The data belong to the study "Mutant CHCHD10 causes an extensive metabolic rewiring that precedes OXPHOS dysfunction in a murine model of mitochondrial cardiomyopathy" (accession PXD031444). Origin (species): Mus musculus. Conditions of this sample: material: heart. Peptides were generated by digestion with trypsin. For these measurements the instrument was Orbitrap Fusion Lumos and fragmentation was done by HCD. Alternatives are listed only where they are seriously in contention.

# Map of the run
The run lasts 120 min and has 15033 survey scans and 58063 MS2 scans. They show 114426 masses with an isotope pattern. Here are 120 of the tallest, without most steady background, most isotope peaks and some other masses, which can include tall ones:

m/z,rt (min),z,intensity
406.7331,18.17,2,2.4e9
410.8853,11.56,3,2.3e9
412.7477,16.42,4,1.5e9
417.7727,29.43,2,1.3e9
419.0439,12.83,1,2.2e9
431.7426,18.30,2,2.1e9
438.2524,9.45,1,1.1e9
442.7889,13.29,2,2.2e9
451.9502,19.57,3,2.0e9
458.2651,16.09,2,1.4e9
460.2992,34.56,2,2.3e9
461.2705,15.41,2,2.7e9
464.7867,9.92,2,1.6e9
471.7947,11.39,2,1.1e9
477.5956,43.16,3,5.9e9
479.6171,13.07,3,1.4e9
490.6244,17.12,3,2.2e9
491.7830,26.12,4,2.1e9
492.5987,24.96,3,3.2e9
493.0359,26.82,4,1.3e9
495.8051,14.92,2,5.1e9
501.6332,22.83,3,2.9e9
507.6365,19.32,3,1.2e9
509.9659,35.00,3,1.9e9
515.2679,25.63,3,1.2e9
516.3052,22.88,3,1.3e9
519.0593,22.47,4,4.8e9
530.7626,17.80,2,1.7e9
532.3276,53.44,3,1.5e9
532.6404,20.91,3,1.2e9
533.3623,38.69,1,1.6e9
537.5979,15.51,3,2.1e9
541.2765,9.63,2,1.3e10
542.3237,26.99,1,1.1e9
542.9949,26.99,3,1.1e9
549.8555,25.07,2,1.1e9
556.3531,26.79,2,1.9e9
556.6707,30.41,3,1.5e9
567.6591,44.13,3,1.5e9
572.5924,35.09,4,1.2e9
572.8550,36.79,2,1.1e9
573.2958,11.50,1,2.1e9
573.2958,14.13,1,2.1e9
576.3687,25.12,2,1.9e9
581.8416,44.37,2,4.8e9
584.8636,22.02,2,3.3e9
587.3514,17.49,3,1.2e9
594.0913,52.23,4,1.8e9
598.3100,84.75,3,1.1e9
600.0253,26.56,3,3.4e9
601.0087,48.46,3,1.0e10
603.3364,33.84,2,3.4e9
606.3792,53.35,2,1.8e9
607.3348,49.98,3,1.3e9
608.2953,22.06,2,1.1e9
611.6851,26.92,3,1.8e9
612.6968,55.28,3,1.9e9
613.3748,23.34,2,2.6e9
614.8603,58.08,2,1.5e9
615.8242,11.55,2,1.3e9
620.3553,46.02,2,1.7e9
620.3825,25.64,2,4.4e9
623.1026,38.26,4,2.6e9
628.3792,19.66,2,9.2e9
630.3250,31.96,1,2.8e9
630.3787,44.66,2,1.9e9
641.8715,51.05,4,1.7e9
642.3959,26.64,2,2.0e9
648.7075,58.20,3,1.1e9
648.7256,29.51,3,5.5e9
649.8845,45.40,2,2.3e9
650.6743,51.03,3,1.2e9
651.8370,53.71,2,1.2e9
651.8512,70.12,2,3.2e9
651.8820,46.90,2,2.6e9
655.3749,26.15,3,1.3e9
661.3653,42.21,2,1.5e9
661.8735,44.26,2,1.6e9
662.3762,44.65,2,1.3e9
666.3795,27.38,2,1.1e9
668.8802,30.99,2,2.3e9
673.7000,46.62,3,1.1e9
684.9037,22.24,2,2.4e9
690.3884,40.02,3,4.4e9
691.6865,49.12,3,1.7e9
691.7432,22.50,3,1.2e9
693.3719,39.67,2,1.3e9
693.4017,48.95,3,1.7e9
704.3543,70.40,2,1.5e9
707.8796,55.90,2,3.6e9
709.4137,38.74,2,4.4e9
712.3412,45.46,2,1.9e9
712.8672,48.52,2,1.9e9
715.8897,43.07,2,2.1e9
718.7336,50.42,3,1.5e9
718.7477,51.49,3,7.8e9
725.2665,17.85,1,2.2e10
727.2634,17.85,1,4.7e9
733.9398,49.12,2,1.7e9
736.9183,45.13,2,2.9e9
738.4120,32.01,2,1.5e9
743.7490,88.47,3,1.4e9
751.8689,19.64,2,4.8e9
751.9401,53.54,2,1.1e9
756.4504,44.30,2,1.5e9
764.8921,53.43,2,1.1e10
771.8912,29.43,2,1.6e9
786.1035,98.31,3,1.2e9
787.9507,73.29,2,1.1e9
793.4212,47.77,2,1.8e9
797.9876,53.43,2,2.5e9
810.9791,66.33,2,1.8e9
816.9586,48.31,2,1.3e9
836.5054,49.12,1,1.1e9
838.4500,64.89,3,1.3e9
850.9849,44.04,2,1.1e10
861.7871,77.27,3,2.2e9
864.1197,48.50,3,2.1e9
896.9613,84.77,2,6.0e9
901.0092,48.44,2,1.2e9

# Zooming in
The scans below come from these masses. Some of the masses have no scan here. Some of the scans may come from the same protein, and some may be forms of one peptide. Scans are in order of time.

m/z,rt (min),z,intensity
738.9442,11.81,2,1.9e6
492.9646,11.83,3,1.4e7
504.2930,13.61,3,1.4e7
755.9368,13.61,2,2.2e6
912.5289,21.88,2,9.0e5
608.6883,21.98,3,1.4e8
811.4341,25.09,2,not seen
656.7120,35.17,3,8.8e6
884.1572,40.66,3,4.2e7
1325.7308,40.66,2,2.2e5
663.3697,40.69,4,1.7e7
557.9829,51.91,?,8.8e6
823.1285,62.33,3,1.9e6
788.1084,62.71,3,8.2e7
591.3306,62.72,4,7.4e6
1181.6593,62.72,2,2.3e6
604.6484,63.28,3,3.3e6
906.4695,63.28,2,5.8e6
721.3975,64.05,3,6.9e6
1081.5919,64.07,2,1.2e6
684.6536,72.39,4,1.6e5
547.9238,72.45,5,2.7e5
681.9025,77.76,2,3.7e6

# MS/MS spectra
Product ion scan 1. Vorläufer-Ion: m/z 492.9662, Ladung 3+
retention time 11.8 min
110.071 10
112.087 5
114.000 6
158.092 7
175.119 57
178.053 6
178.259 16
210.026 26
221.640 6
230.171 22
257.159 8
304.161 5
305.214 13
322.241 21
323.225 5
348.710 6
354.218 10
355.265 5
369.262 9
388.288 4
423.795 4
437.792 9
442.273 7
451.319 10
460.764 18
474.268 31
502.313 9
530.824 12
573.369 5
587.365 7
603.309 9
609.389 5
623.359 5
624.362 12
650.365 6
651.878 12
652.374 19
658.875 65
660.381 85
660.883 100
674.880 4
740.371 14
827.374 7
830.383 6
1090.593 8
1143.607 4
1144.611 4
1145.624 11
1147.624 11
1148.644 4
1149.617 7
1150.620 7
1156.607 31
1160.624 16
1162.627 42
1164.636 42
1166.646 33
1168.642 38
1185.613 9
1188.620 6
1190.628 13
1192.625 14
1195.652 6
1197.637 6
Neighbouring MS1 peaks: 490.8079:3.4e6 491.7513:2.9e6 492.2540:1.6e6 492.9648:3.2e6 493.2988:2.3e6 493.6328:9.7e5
Interpretation: (tmtpro)-K(tmtpro)HEGLER - high
Protein: Spectrin alpha chain, non-erythrocytic 1 (Sptan1, P16546)
Interpreted peaks: 110.071 [Imm-H], 112.087 [Imm-R-17], 158.092 [y1-17], 175.119 [y1], 304.161 [y2], 305.214 [whole tag], 369.262 [b1^2], 437.792 [b2^2], 474.268 [y4], 502.313 [b3^2], 530.824 [b4^2], 587.365 [b5^2], 603.309 [y5], 740.371 [y6]

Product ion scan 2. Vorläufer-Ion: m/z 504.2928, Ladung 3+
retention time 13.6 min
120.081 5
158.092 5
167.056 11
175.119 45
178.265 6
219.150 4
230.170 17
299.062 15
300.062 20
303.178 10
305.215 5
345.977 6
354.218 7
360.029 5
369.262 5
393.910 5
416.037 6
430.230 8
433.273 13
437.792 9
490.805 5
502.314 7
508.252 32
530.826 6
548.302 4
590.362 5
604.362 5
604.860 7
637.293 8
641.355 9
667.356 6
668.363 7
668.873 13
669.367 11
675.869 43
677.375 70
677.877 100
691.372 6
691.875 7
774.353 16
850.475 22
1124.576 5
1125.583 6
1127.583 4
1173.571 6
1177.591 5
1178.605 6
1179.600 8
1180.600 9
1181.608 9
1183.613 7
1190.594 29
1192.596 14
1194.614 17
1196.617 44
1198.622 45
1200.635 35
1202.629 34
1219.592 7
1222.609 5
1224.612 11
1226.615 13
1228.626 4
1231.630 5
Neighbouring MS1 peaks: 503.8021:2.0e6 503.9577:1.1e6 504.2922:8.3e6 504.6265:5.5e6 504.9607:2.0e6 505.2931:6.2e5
Interpretation: (tmtpro)-K(tmtpro)HEGFER - high
Protein: Spectrin alpha chain, non-erythrocytic 1 (Sptan1, P16546)
Interpreted peaks: 120.081 [Imm-F], 158.092 [y1-17], 175.119 [y1], 305.215 [whole tag], 369.262 [b1^2], 437.792 [b2^2], 502.314 [b3^2], 508.252 [y4], 530.826 [b4^2], 604.362 [b5^2], 604.860 [b5^2+i], 637.293 [y5], 668.873 [b6^2], 774.353 [y6]

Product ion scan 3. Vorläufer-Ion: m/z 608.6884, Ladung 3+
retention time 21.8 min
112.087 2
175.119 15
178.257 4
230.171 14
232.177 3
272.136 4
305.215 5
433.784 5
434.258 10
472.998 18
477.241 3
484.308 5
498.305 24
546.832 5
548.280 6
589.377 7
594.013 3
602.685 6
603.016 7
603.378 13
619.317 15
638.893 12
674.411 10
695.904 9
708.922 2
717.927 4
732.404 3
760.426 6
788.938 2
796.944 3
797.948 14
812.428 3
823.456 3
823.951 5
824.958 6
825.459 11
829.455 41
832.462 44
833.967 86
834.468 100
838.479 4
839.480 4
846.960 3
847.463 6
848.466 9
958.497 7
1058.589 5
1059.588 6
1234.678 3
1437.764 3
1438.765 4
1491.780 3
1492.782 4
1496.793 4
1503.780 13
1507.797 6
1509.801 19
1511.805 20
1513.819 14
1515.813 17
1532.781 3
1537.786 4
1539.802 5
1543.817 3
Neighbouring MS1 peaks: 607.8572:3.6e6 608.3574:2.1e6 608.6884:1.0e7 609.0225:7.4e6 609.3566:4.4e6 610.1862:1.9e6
Interpretation: (tmtpro)-EK(tmtpro)EPIAASTNR - high
Protein: Spectrin alpha chain, non-erythrocytic 1 (Sptan1, P16546)
Interpreted peaks: 112.087 [Imm-R-17], 175.119 [y1], 272.136 [y2-17], 305.215 [whole tag], 433.784 [b2^2], 434.258 [b1], 477.241 [y4], 498.305 [b3^2], 546.832 [b4^2], 548.280 [y5], 602.685 [parent-18^3], 603.016 [parent-17^3], 603.378 [b5^2], 619.317 [y6], 638.893 [b6^2], 674.411 [b7^2], 695.904 [y10^2], 708.922 [b8-18^2], 717.927 [b8^2], 732.404 [y7], 812.428 [y8-17], 829.455 [y8], 958.497 [y9]

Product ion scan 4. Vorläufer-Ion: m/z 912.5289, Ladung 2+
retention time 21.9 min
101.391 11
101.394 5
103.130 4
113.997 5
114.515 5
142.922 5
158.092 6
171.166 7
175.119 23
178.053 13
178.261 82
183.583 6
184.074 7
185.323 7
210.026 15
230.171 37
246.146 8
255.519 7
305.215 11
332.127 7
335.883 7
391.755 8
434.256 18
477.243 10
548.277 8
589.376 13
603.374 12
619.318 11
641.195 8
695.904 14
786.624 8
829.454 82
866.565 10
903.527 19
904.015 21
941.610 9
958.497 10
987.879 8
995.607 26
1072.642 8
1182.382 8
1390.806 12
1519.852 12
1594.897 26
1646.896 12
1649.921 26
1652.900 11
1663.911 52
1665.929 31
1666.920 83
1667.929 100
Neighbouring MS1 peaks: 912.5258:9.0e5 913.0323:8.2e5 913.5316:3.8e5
The same neutral mass as scan 3, in a different charge state and at about the same time. Recurring here: scan 3's b5^2, y1, y4, y5, y6, y8, y9 and y10^2.
Interpretation: (tmtpro)-EK(tmtpro)EPIAASTNR - high
Protein: Spectrin alpha chain, non-erythrocytic 1 (Sptan1, P16546)
Interpreted peaks: 158.092 [y1-17], 175.119 [y1], 305.215 [whole tag], 434.256 [b1], 477.243 [y4], 548.277 [y5], 603.374 [b5^2], 619.318 [y6], 695.904 [y10^2], 829.454 [y8], 866.565 [b2], 903.527 [parent-18^2], 904.015 [parent-17^2], 958.497 [y9], 995.607 [b3], 1390.806 [y10], 1649.921 [b10]

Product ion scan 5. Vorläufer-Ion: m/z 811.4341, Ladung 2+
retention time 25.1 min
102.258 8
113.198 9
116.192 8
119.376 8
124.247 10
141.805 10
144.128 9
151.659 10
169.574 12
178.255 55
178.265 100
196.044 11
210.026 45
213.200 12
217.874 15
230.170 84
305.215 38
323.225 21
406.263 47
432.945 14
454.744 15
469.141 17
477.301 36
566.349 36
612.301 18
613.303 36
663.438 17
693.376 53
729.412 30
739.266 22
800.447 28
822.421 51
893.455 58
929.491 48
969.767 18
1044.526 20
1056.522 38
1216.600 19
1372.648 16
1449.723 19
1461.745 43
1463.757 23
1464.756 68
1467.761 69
Interpretation: (tmtpro)-TATDEAYK(tmtpro)D - high
Protein: Spectrin alpha chain, non-erythrocytic 1 (Sptan1, P16546)
Interpreted peaks: 305.215 [whole tag], 406.263 [b1], 477.301 [b2], 566.349 [y2], 693.376 [b4], 729.412 [y3], 800.447 [y4], 822.421 [b5], 893.455 [b6], 929.491 [y5], 1044.526 [y6], 1056.522 [b7], 1216.600 [y8]

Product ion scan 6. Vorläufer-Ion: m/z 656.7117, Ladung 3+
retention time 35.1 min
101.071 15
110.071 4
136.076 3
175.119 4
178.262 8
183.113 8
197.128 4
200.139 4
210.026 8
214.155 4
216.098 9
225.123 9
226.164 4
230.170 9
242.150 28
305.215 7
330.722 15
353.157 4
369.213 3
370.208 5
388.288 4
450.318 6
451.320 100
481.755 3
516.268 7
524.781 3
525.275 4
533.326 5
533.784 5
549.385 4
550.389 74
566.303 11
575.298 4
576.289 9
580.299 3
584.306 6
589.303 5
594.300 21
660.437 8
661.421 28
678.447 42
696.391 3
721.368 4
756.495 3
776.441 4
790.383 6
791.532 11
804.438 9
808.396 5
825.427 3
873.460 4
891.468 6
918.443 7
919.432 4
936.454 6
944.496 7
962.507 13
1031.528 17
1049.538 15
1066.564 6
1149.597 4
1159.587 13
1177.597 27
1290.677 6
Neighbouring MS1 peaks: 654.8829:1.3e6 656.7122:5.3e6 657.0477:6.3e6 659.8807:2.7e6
Interpretation: LQQSHPLSASQIQVK(tmtpro) - high
Protein: Spectrin alpha chain, non-erythrocytic 1 (Sptan1, P16546)
Interpreted peaks: 101.071 [Imm-Q], 110.071 [Imm-H], 214.155 [a2], 216.098 [internal QS], 225.123 [b2-17], 226.164 [y1^2], 242.150 [b2], 305.215 [whole tag], 353.157 [internal QSH], 369.213 [internal PLSA], 370.208 [b3], 451.320 [y1], 481.755 [b9^2], 516.268 [b10-18^2], 525.275 [b10^2], 550.389 [y2], 566.303 [a5], 576.289 [b5-18], 580.299 [b11-18^2], 584.306 [internal PLSASQ], 589.303 [b11^2], 594.300 [b5], 660.437 [y3-18], 661.421 [y3-17], 678.447 [y3], 776.441 [a7], 791.532 [y4], 804.438 [b7], 873.460 [b8-18], 891.468 [b8], 944.496 [b9-18], 962.507 [b9], 1031.528 [b10-18], 1049.538 [b10], 1149.597 [a11], 1159.587 [b11-18], 1177.597 [b11], 1290.677 [b12]

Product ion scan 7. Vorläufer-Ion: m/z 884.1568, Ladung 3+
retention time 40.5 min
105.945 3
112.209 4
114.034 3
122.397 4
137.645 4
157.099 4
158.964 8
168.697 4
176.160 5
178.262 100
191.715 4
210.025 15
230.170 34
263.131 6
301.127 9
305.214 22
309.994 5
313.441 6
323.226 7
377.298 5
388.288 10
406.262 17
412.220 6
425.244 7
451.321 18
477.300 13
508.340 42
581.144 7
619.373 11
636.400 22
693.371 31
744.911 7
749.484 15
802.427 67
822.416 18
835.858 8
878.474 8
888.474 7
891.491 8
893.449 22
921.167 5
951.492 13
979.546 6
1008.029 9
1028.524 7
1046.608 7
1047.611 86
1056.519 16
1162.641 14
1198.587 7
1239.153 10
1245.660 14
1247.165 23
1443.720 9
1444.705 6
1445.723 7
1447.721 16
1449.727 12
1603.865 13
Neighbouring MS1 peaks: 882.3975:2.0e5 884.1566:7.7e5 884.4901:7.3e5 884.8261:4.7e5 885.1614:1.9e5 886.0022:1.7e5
Compared with scan 5, this peptide measures about 1028.59 Da heavier. The peaks in common include scan 5's b1, b2, b4, b5, b6 and b7.
Interpretation: (tmtpro)-TATDEAYK(tmtpro)DPSNLQGK(tmtpro) - high
Protein: Spectrin alpha chain, non-erythrocytic 1 (Sptan1, P16546)
Interpreted peaks: 305.214 [whole tag], 406.262 [b1], 412.220 [internal PSNL], 451.321 [y1], 477.300 [b2], 508.340 [y2], 619.373 [y3-17], 636.400 [y3], 693.371 [b4], 744.911 [b8^2], 749.484 [y4], 802.427 [b9^2], 822.416 [b5], 878.474 [parent-17^3], 893.449 [b6], 951.492 [b12^2], 979.546 [y12^2], 1008.029 [b13^2], 1028.524 [a7], 1047.611 [y7], 1056.519 [b7], 1162.641 [y8]

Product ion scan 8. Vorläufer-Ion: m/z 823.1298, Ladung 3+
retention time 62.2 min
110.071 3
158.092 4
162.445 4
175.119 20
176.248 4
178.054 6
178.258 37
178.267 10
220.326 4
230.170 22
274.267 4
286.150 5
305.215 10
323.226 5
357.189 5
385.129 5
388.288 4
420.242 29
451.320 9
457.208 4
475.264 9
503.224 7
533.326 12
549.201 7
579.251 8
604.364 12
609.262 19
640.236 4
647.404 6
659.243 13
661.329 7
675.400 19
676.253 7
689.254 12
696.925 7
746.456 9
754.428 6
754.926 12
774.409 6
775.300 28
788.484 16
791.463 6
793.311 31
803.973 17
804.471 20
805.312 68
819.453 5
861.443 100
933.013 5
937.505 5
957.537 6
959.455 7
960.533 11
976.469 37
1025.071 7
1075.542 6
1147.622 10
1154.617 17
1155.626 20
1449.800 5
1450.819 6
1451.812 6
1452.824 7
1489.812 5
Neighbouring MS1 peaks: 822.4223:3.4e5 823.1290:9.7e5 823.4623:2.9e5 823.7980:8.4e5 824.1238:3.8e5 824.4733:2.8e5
Interpretation: (tmtpro)-DLAALGDK(tmtpro)VN(deam)SLGETAQR - high
Protein: Spectrin alpha chain, non-erythrocytic 1 (Sptan1, P16546)
Interpreted peaks: 158.092 [y1-17], 175.119 [y1], 286.150 [y2-17], 305.215 [whole tag], 357.189 [y3-17], 420.242 [b1], 475.264 [y4], 533.326 [b2], 604.364 [b3], 647.404 [a4], 661.329 [y6], 675.400 [b4], 696.925 [b8^2], 746.456 [b9^2], 754.428 [y11^2], 774.409 [y7], 788.484 [b5], 803.973 [b10^2], 804.471 [b10^2+i], 861.443 [y8], 960.533 [b7], 976.469 [y9], 1075.542 [y10]

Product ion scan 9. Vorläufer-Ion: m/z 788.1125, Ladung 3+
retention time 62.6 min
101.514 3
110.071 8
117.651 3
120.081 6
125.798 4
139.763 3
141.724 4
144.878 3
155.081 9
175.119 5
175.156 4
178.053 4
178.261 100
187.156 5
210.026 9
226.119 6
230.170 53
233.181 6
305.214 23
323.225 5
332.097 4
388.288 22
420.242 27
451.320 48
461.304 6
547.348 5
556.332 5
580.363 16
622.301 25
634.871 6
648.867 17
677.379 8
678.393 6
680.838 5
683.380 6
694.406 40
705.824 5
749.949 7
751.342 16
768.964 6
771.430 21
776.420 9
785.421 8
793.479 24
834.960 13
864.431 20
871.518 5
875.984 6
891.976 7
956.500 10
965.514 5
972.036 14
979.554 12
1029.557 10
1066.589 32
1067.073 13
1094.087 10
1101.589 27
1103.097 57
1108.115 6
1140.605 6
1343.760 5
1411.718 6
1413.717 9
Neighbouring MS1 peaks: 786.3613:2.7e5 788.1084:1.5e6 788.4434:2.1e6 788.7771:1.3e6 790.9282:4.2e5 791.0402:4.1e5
Interpretation: (tmtpro)-DSDELK(tmtpro)SWVNEK(tmtpro) - fairly high
Protein: Spectrin alpha chain, non-erythrocytic 1 (Sptan1, P16546)
Interpreted peaks: 305.214 [whole tag], 420.242 [b1], 451.320 [y1], 580.363 [y2], 622.301 [b3], 648.867 [b6^2], 677.379 [y3-17], 683.380 [b7-18^2], 694.406 [y3], 749.949 [y7^2], 751.342 [b4], 776.420 [b8-18^2], 785.421 [b8^2], 793.479 [y4], 834.960 [b9^2], 864.431 [b5], 891.976 [b10^2], 956.500 [b11^2], 972.036 [y11^2], 979.554 [y5], 1066.589 [y6]

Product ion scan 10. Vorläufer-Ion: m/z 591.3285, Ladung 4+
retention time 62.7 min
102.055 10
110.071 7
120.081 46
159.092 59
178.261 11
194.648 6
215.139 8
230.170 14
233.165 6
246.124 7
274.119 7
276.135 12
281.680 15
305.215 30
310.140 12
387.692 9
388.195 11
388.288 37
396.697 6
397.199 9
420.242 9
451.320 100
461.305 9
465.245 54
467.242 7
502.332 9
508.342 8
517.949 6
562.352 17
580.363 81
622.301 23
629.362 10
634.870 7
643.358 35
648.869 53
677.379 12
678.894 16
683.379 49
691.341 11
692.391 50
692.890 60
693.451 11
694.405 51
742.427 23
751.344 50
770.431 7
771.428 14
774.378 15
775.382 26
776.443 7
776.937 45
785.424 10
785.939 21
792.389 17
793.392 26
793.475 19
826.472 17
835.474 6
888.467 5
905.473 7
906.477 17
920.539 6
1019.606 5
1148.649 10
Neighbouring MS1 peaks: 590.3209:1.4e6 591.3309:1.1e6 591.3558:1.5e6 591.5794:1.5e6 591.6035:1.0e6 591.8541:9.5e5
The same neutral mass as scan 9, at another charge and at about the same time. The peaks in common include scan 9's b3, b4, b6^2, b8^2, y1, y2, y3 and y4.
Interpretation: (tmtpro)-DSDELK(tmtpro)SWVNEK(tmtpro) - fairly high
Protein: Spectrin alpha chain, non-erythrocytic 1 (Sptan1, P16546)
Interpreted peaks: 102.055 [Imm-E], 159.092 [Imm-W], 246.124 [internal SW-28], 274.119 [internal SW], 281.680 [y2-18^2], 305.215 [whole tag], 420.242 [b1], 451.320 [y1], 562.352 [y2-18], 580.363 [y2], 622.301 [b3], 648.869 [b6^2], 677.379 [y3-17], 683.379 [b7-18^2], 692.391 [b7^2], 692.890 [b7^2+i], 694.405 [y3], 751.344 [b4], 776.443 [y4-17], 785.424 [b8^2], 793.475 [y4]

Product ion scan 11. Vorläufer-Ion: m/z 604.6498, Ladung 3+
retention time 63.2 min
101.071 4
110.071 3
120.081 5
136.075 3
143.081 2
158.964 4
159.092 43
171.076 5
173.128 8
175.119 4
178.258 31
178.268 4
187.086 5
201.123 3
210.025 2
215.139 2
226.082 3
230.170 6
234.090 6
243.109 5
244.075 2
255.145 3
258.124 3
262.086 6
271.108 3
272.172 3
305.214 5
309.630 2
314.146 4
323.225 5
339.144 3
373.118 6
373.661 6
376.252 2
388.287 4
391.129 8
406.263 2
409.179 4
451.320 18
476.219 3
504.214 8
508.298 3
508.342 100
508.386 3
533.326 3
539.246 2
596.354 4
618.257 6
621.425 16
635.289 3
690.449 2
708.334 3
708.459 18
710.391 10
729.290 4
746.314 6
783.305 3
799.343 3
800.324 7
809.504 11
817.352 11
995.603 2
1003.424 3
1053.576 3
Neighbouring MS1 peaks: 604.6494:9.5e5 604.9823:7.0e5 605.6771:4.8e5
Interpretation: C(cam)TELNQAWTSLGK(tmtpro) - high
Protein: Spectrin alpha chain, non-erythrocytic 1 (Sptan1, P16546)
Interpreted peaks: 101.071 [Imm-Q], 159.092 [Imm-W], 173.128 [internal SL-28], 201.123 [internal SL], 234.090 [a2], 243.109 [internal NQ], 244.075 [b2-18], 258.124 [internal AW], 262.086 [b2], 305.214 [whole tag], 314.146 [internal NQA], 373.118 [b3-18], 391.129 [b3], 451.320 [y1], 476.219 [a4], 504.214 [b4], 508.342 [y2], 618.257 [b5], 621.425 [y3], 690.449 [y4-18], 708.459 [y4], 729.290 [b6-17], 746.314 [b6], 799.343 [b7-18], 800.324 [b7-17], 809.504 [y5], 817.352 [b7], 1003.424 [b8]

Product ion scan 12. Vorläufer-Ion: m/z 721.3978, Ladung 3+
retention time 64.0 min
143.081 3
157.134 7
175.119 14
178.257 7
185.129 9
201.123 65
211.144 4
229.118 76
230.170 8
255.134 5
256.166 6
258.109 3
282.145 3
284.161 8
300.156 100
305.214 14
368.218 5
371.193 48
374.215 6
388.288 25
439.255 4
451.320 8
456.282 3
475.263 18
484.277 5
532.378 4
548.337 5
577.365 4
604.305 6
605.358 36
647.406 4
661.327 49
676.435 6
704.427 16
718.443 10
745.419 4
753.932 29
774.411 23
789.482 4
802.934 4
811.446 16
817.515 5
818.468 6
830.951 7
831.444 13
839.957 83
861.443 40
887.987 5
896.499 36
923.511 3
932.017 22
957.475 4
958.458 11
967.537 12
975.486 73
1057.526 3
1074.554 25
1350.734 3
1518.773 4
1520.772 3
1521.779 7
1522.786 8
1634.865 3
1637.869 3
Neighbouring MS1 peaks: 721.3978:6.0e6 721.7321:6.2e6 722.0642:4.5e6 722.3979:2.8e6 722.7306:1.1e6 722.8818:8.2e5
Against scan 8, this peptide measures about 305.20 Da lighter. Shared peaks include scan 8's y1, y4, y6, y7 and y8.
Interpretation: DLAALGDK(tmtpro)VNSLGETAQR - high
Protein: Spectrin alpha chain, non-erythrocytic 1 (Sptan1, P16546)
Interpreted peaks: 143.081 [internal AA], 157.134 [internal LA-28], 175.119 [y1], 185.129 [internal LA], 201.123 [a2], 229.118 [b2], 256.166 [internal LAA], 282.145 [b3-18], 300.156 [b3], 305.214 [whole tag], 371.193 [b4], 374.215 [y3], 456.282 [a5], 475.263 [y4], 484.277 [b5], 532.378 [internal K(tmtpro)V], 548.337 [internal DK(tmtpro)], 604.305 [y5], 605.358 [internal GDK(tmtpro)], 647.406 [internal DK(tmtpro)V], 661.327 [y6], 704.427 [internal GDK(tmtpro)V], 718.443 [internal LGDK(tmtpro)], 745.419 [y11-17^2], 753.932 [y11^2], 774.411 [y7], 802.934 [y12-17^2], 811.446 [y12^2], 830.951 [y13-18^2], 831.444 [y13-17^2], 839.957 [y13^2], 861.443 [y8], 887.987 [y14-17^2], 896.499 [y14^2], 923.511 [y15-17^2], 932.017 [y15^2], 957.475 [y9-18], 958.458 [y9-17], 967.537 [y16^2], 975.486 [y9], 1057.526 [y10-17], 1074.554 [y10]

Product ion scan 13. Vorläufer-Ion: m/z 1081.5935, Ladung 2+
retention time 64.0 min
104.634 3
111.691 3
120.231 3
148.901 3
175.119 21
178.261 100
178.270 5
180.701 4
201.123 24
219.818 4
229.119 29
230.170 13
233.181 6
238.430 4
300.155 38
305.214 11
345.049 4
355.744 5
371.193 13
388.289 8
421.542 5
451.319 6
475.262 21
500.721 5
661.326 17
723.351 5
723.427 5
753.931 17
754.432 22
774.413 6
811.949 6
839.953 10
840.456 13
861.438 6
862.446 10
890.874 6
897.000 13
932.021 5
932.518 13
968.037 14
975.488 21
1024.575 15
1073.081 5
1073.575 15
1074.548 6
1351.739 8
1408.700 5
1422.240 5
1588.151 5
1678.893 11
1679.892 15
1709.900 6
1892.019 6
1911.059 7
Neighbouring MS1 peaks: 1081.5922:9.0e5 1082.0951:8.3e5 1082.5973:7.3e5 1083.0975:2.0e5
Same neutral mass as scan 12, in a different charge state and at about the same time. The peaks in common include that scan's y6, y7, y8, y9, y10, y11^2, y13^2 and y15^2.
Interpretation: DLAALGDK(tmtpro)VNSLGETAQR - high
Protein: Spectrin alpha chain, non-erythrocytic 1 (Sptan1, P16546)
Interpreted peaks: 175.119 [y1], 201.123 [a2], 229.119 [b2], 300.155 [b3], 305.214 [whole tag], 371.193 [b4], 475.262 [y4], 661.326 [y6], 753.931 [y11^2], 754.432 [y11^2+i], 774.413 [y7], 839.953 [y13^2], 840.456 [y13^2+i], 861.438 [y8], 932.021 [y15^2], 975.488 [y9], 1073.081 [parent-17^2], 1074.548 [y10], 1678.893 [y13], 1679.892 [y13+i]

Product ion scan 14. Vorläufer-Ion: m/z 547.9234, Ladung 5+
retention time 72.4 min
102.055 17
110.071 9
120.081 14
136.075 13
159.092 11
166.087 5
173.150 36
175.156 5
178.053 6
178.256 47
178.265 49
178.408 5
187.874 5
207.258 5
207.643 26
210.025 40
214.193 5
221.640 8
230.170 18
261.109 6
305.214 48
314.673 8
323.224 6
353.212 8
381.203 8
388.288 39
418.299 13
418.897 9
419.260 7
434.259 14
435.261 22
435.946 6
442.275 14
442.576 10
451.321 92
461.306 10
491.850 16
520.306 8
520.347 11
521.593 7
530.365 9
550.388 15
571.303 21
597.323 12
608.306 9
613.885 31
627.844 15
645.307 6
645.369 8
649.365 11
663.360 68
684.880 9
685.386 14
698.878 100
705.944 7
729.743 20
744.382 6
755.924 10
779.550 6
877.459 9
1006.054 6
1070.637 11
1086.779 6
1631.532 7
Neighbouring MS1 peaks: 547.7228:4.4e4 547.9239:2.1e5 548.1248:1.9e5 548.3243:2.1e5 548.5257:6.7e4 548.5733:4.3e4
Interpretation: (tmtpro)-HEGLERDLAALEDK(tmtpro)VK(tmtpro) - high
Protein: Spectrin alpha chain, non-erythrocytic 1 (Sptan1, P16546)
Interpreted peaks: 102.055 [Imm-E], 110.071 [Imm-H], 221.640 [b1^2], 305.214 [whole tag], 314.673 [b3^2], 381.203 [b7^3], 418.897 [b8^3], 442.275 [b1], 442.576 [b9^3], 451.321 [y1], 491.850 [y3^2], 550.388 [y2], 571.303 [b7^2], 613.885 [y5^2], 627.844 [b8^2], 663.360 [b9^2], 698.878 [b10^2], 705.944 [y7^2], 877.459 [b13^2]

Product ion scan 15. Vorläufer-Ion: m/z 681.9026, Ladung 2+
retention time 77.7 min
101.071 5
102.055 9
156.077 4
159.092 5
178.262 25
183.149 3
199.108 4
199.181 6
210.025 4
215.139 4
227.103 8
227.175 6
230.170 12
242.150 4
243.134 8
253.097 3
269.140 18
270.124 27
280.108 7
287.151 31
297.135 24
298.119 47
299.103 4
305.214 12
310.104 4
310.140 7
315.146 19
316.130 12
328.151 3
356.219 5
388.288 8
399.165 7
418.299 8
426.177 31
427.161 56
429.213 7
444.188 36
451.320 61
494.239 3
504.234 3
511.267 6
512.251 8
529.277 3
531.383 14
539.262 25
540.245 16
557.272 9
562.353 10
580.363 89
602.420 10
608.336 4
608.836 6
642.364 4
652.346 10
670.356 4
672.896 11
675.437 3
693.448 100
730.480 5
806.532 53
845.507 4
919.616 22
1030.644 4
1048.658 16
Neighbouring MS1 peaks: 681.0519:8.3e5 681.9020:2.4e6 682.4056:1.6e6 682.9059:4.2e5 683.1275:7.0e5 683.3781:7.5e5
Interpretation: QWELLLEK(tmtpro) - high
Protein: Spectrin alpha chain, non-erythrocytic 1 (Sptan1, P16546)
Interpreted peaks: 101.071 [a1], 102.055 [Imm-E], 159.092 [Imm-W], 199.181 [internal LL-28], 215.139 [internal EL-28], 227.175 [internal LL], 243.134 [internal EL], 287.151 [a2], 297.135 [b2-18], 298.119 [b2-17], 305.214 [whole tag], 315.146 [b2], 316.130 [internal WE], 356.219 [internal ELL], 426.177 [b3-18], 427.161 [b3-17], 429.213 [internal WEL], 444.188 [b3], 451.320 [y1], 529.277 [a4], 539.262 [b4-18], 540.245 [b4-17], 557.272 [b4], 562.353 [y2-18], 580.363 [y2], 642.364 [a5], 652.346 [b5-18], 670.356 [b5], 672.896 [parent-18^2], 675.437 [y3-18], 693.448 [y3], 806.532 [y4], 919.616 [y5], 1030.644 [y6-18], 1048.658 [y6]

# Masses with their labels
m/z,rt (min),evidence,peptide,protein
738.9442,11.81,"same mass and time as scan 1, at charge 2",(tmtpro)-K(tmtpro)HEGLER,Sptan1
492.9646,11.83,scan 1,(tmtpro)-K(tmtpro)HEGLER,Sptan1
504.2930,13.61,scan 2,(tmtpro)-K(tmtpro)HEGFER,Sptan1
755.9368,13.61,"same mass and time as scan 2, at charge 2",(tmtpro)-K(tmtpro)HEGFER,Sptan1
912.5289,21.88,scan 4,(tmtpro)-EK(tmtpro)EPIAASTNR,Sptan1
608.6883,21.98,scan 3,(tmtpro)-EK(tmtpro)EPIAASTNR,Sptan1
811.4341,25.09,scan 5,(tmtpro)-TATDEAYK(tmtpro)D,Sptan1
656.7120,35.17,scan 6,LQQSHPLSASQIQVK(tmtpro),Sptan1
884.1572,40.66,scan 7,(tmtpro)-TATDEAYK(tmtpro)DPSNLQGK(tmtpro),Sptan1
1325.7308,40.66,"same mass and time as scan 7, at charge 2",(tmtpro)-TATDEAYK(tmtpro)DPSNLQGK(tmtpro),Sptan1
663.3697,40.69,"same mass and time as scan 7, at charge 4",(tmtpro)-TATDEAYK(tmtpro)DPSNLQGK(tmtpro),Sptan1
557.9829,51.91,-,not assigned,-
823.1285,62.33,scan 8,(tmtpro)-DLAALGDK(tmtpro)VN(deam)SLGETAQR,Sptan1
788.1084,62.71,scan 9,(tmtpro)-DSDELK(tmtpro)SWVNEK(tmtpro),Sptan1
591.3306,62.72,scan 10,(tmtpro)-DSDELK(tmtpro)SWVNEK(tmtpro),Sptan1
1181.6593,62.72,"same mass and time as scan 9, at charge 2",(tmtpro)-DSDELK(tmtpro)SWVNEK(tmtpro),Sptan1
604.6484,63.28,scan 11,C(cam)TELNQAWTSLGK(tmtpro),Sptan1
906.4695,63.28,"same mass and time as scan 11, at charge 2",C(cam)TELNQAWTSLGK(tmtpro),Sptan1
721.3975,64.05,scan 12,DLAALGDK(tmtpro)VNSLGETAQR,Sptan1
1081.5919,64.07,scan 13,DLAALGDK(tmtpro)VNSLGETAQR,Sptan1
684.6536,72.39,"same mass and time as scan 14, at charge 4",(tmtpro)-HEGLERDLAALEDK(tmtpro)VK(tmtpro),Sptan1
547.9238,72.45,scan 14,(tmtpro)-HEGLERDLAALEDK(tmtpro)VK(tmtpro),Sptan1
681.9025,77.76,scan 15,QWELLLEK(tmtpro),Sptan1

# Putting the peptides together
- Scans 1, 2, 3, 4, 5, 6, 7, 8, 9, 10, 11, 12, 13, 14 and 15: 11 peptides of Spectrin alpha chain, non-erythrocytic 1 (Sptan1, P16546). These scans cover residues 130-137, 296-312, 321-335, 581-592, 595-610, 802-812, 1274-1298 and 1314-1326 of its 2472 residues.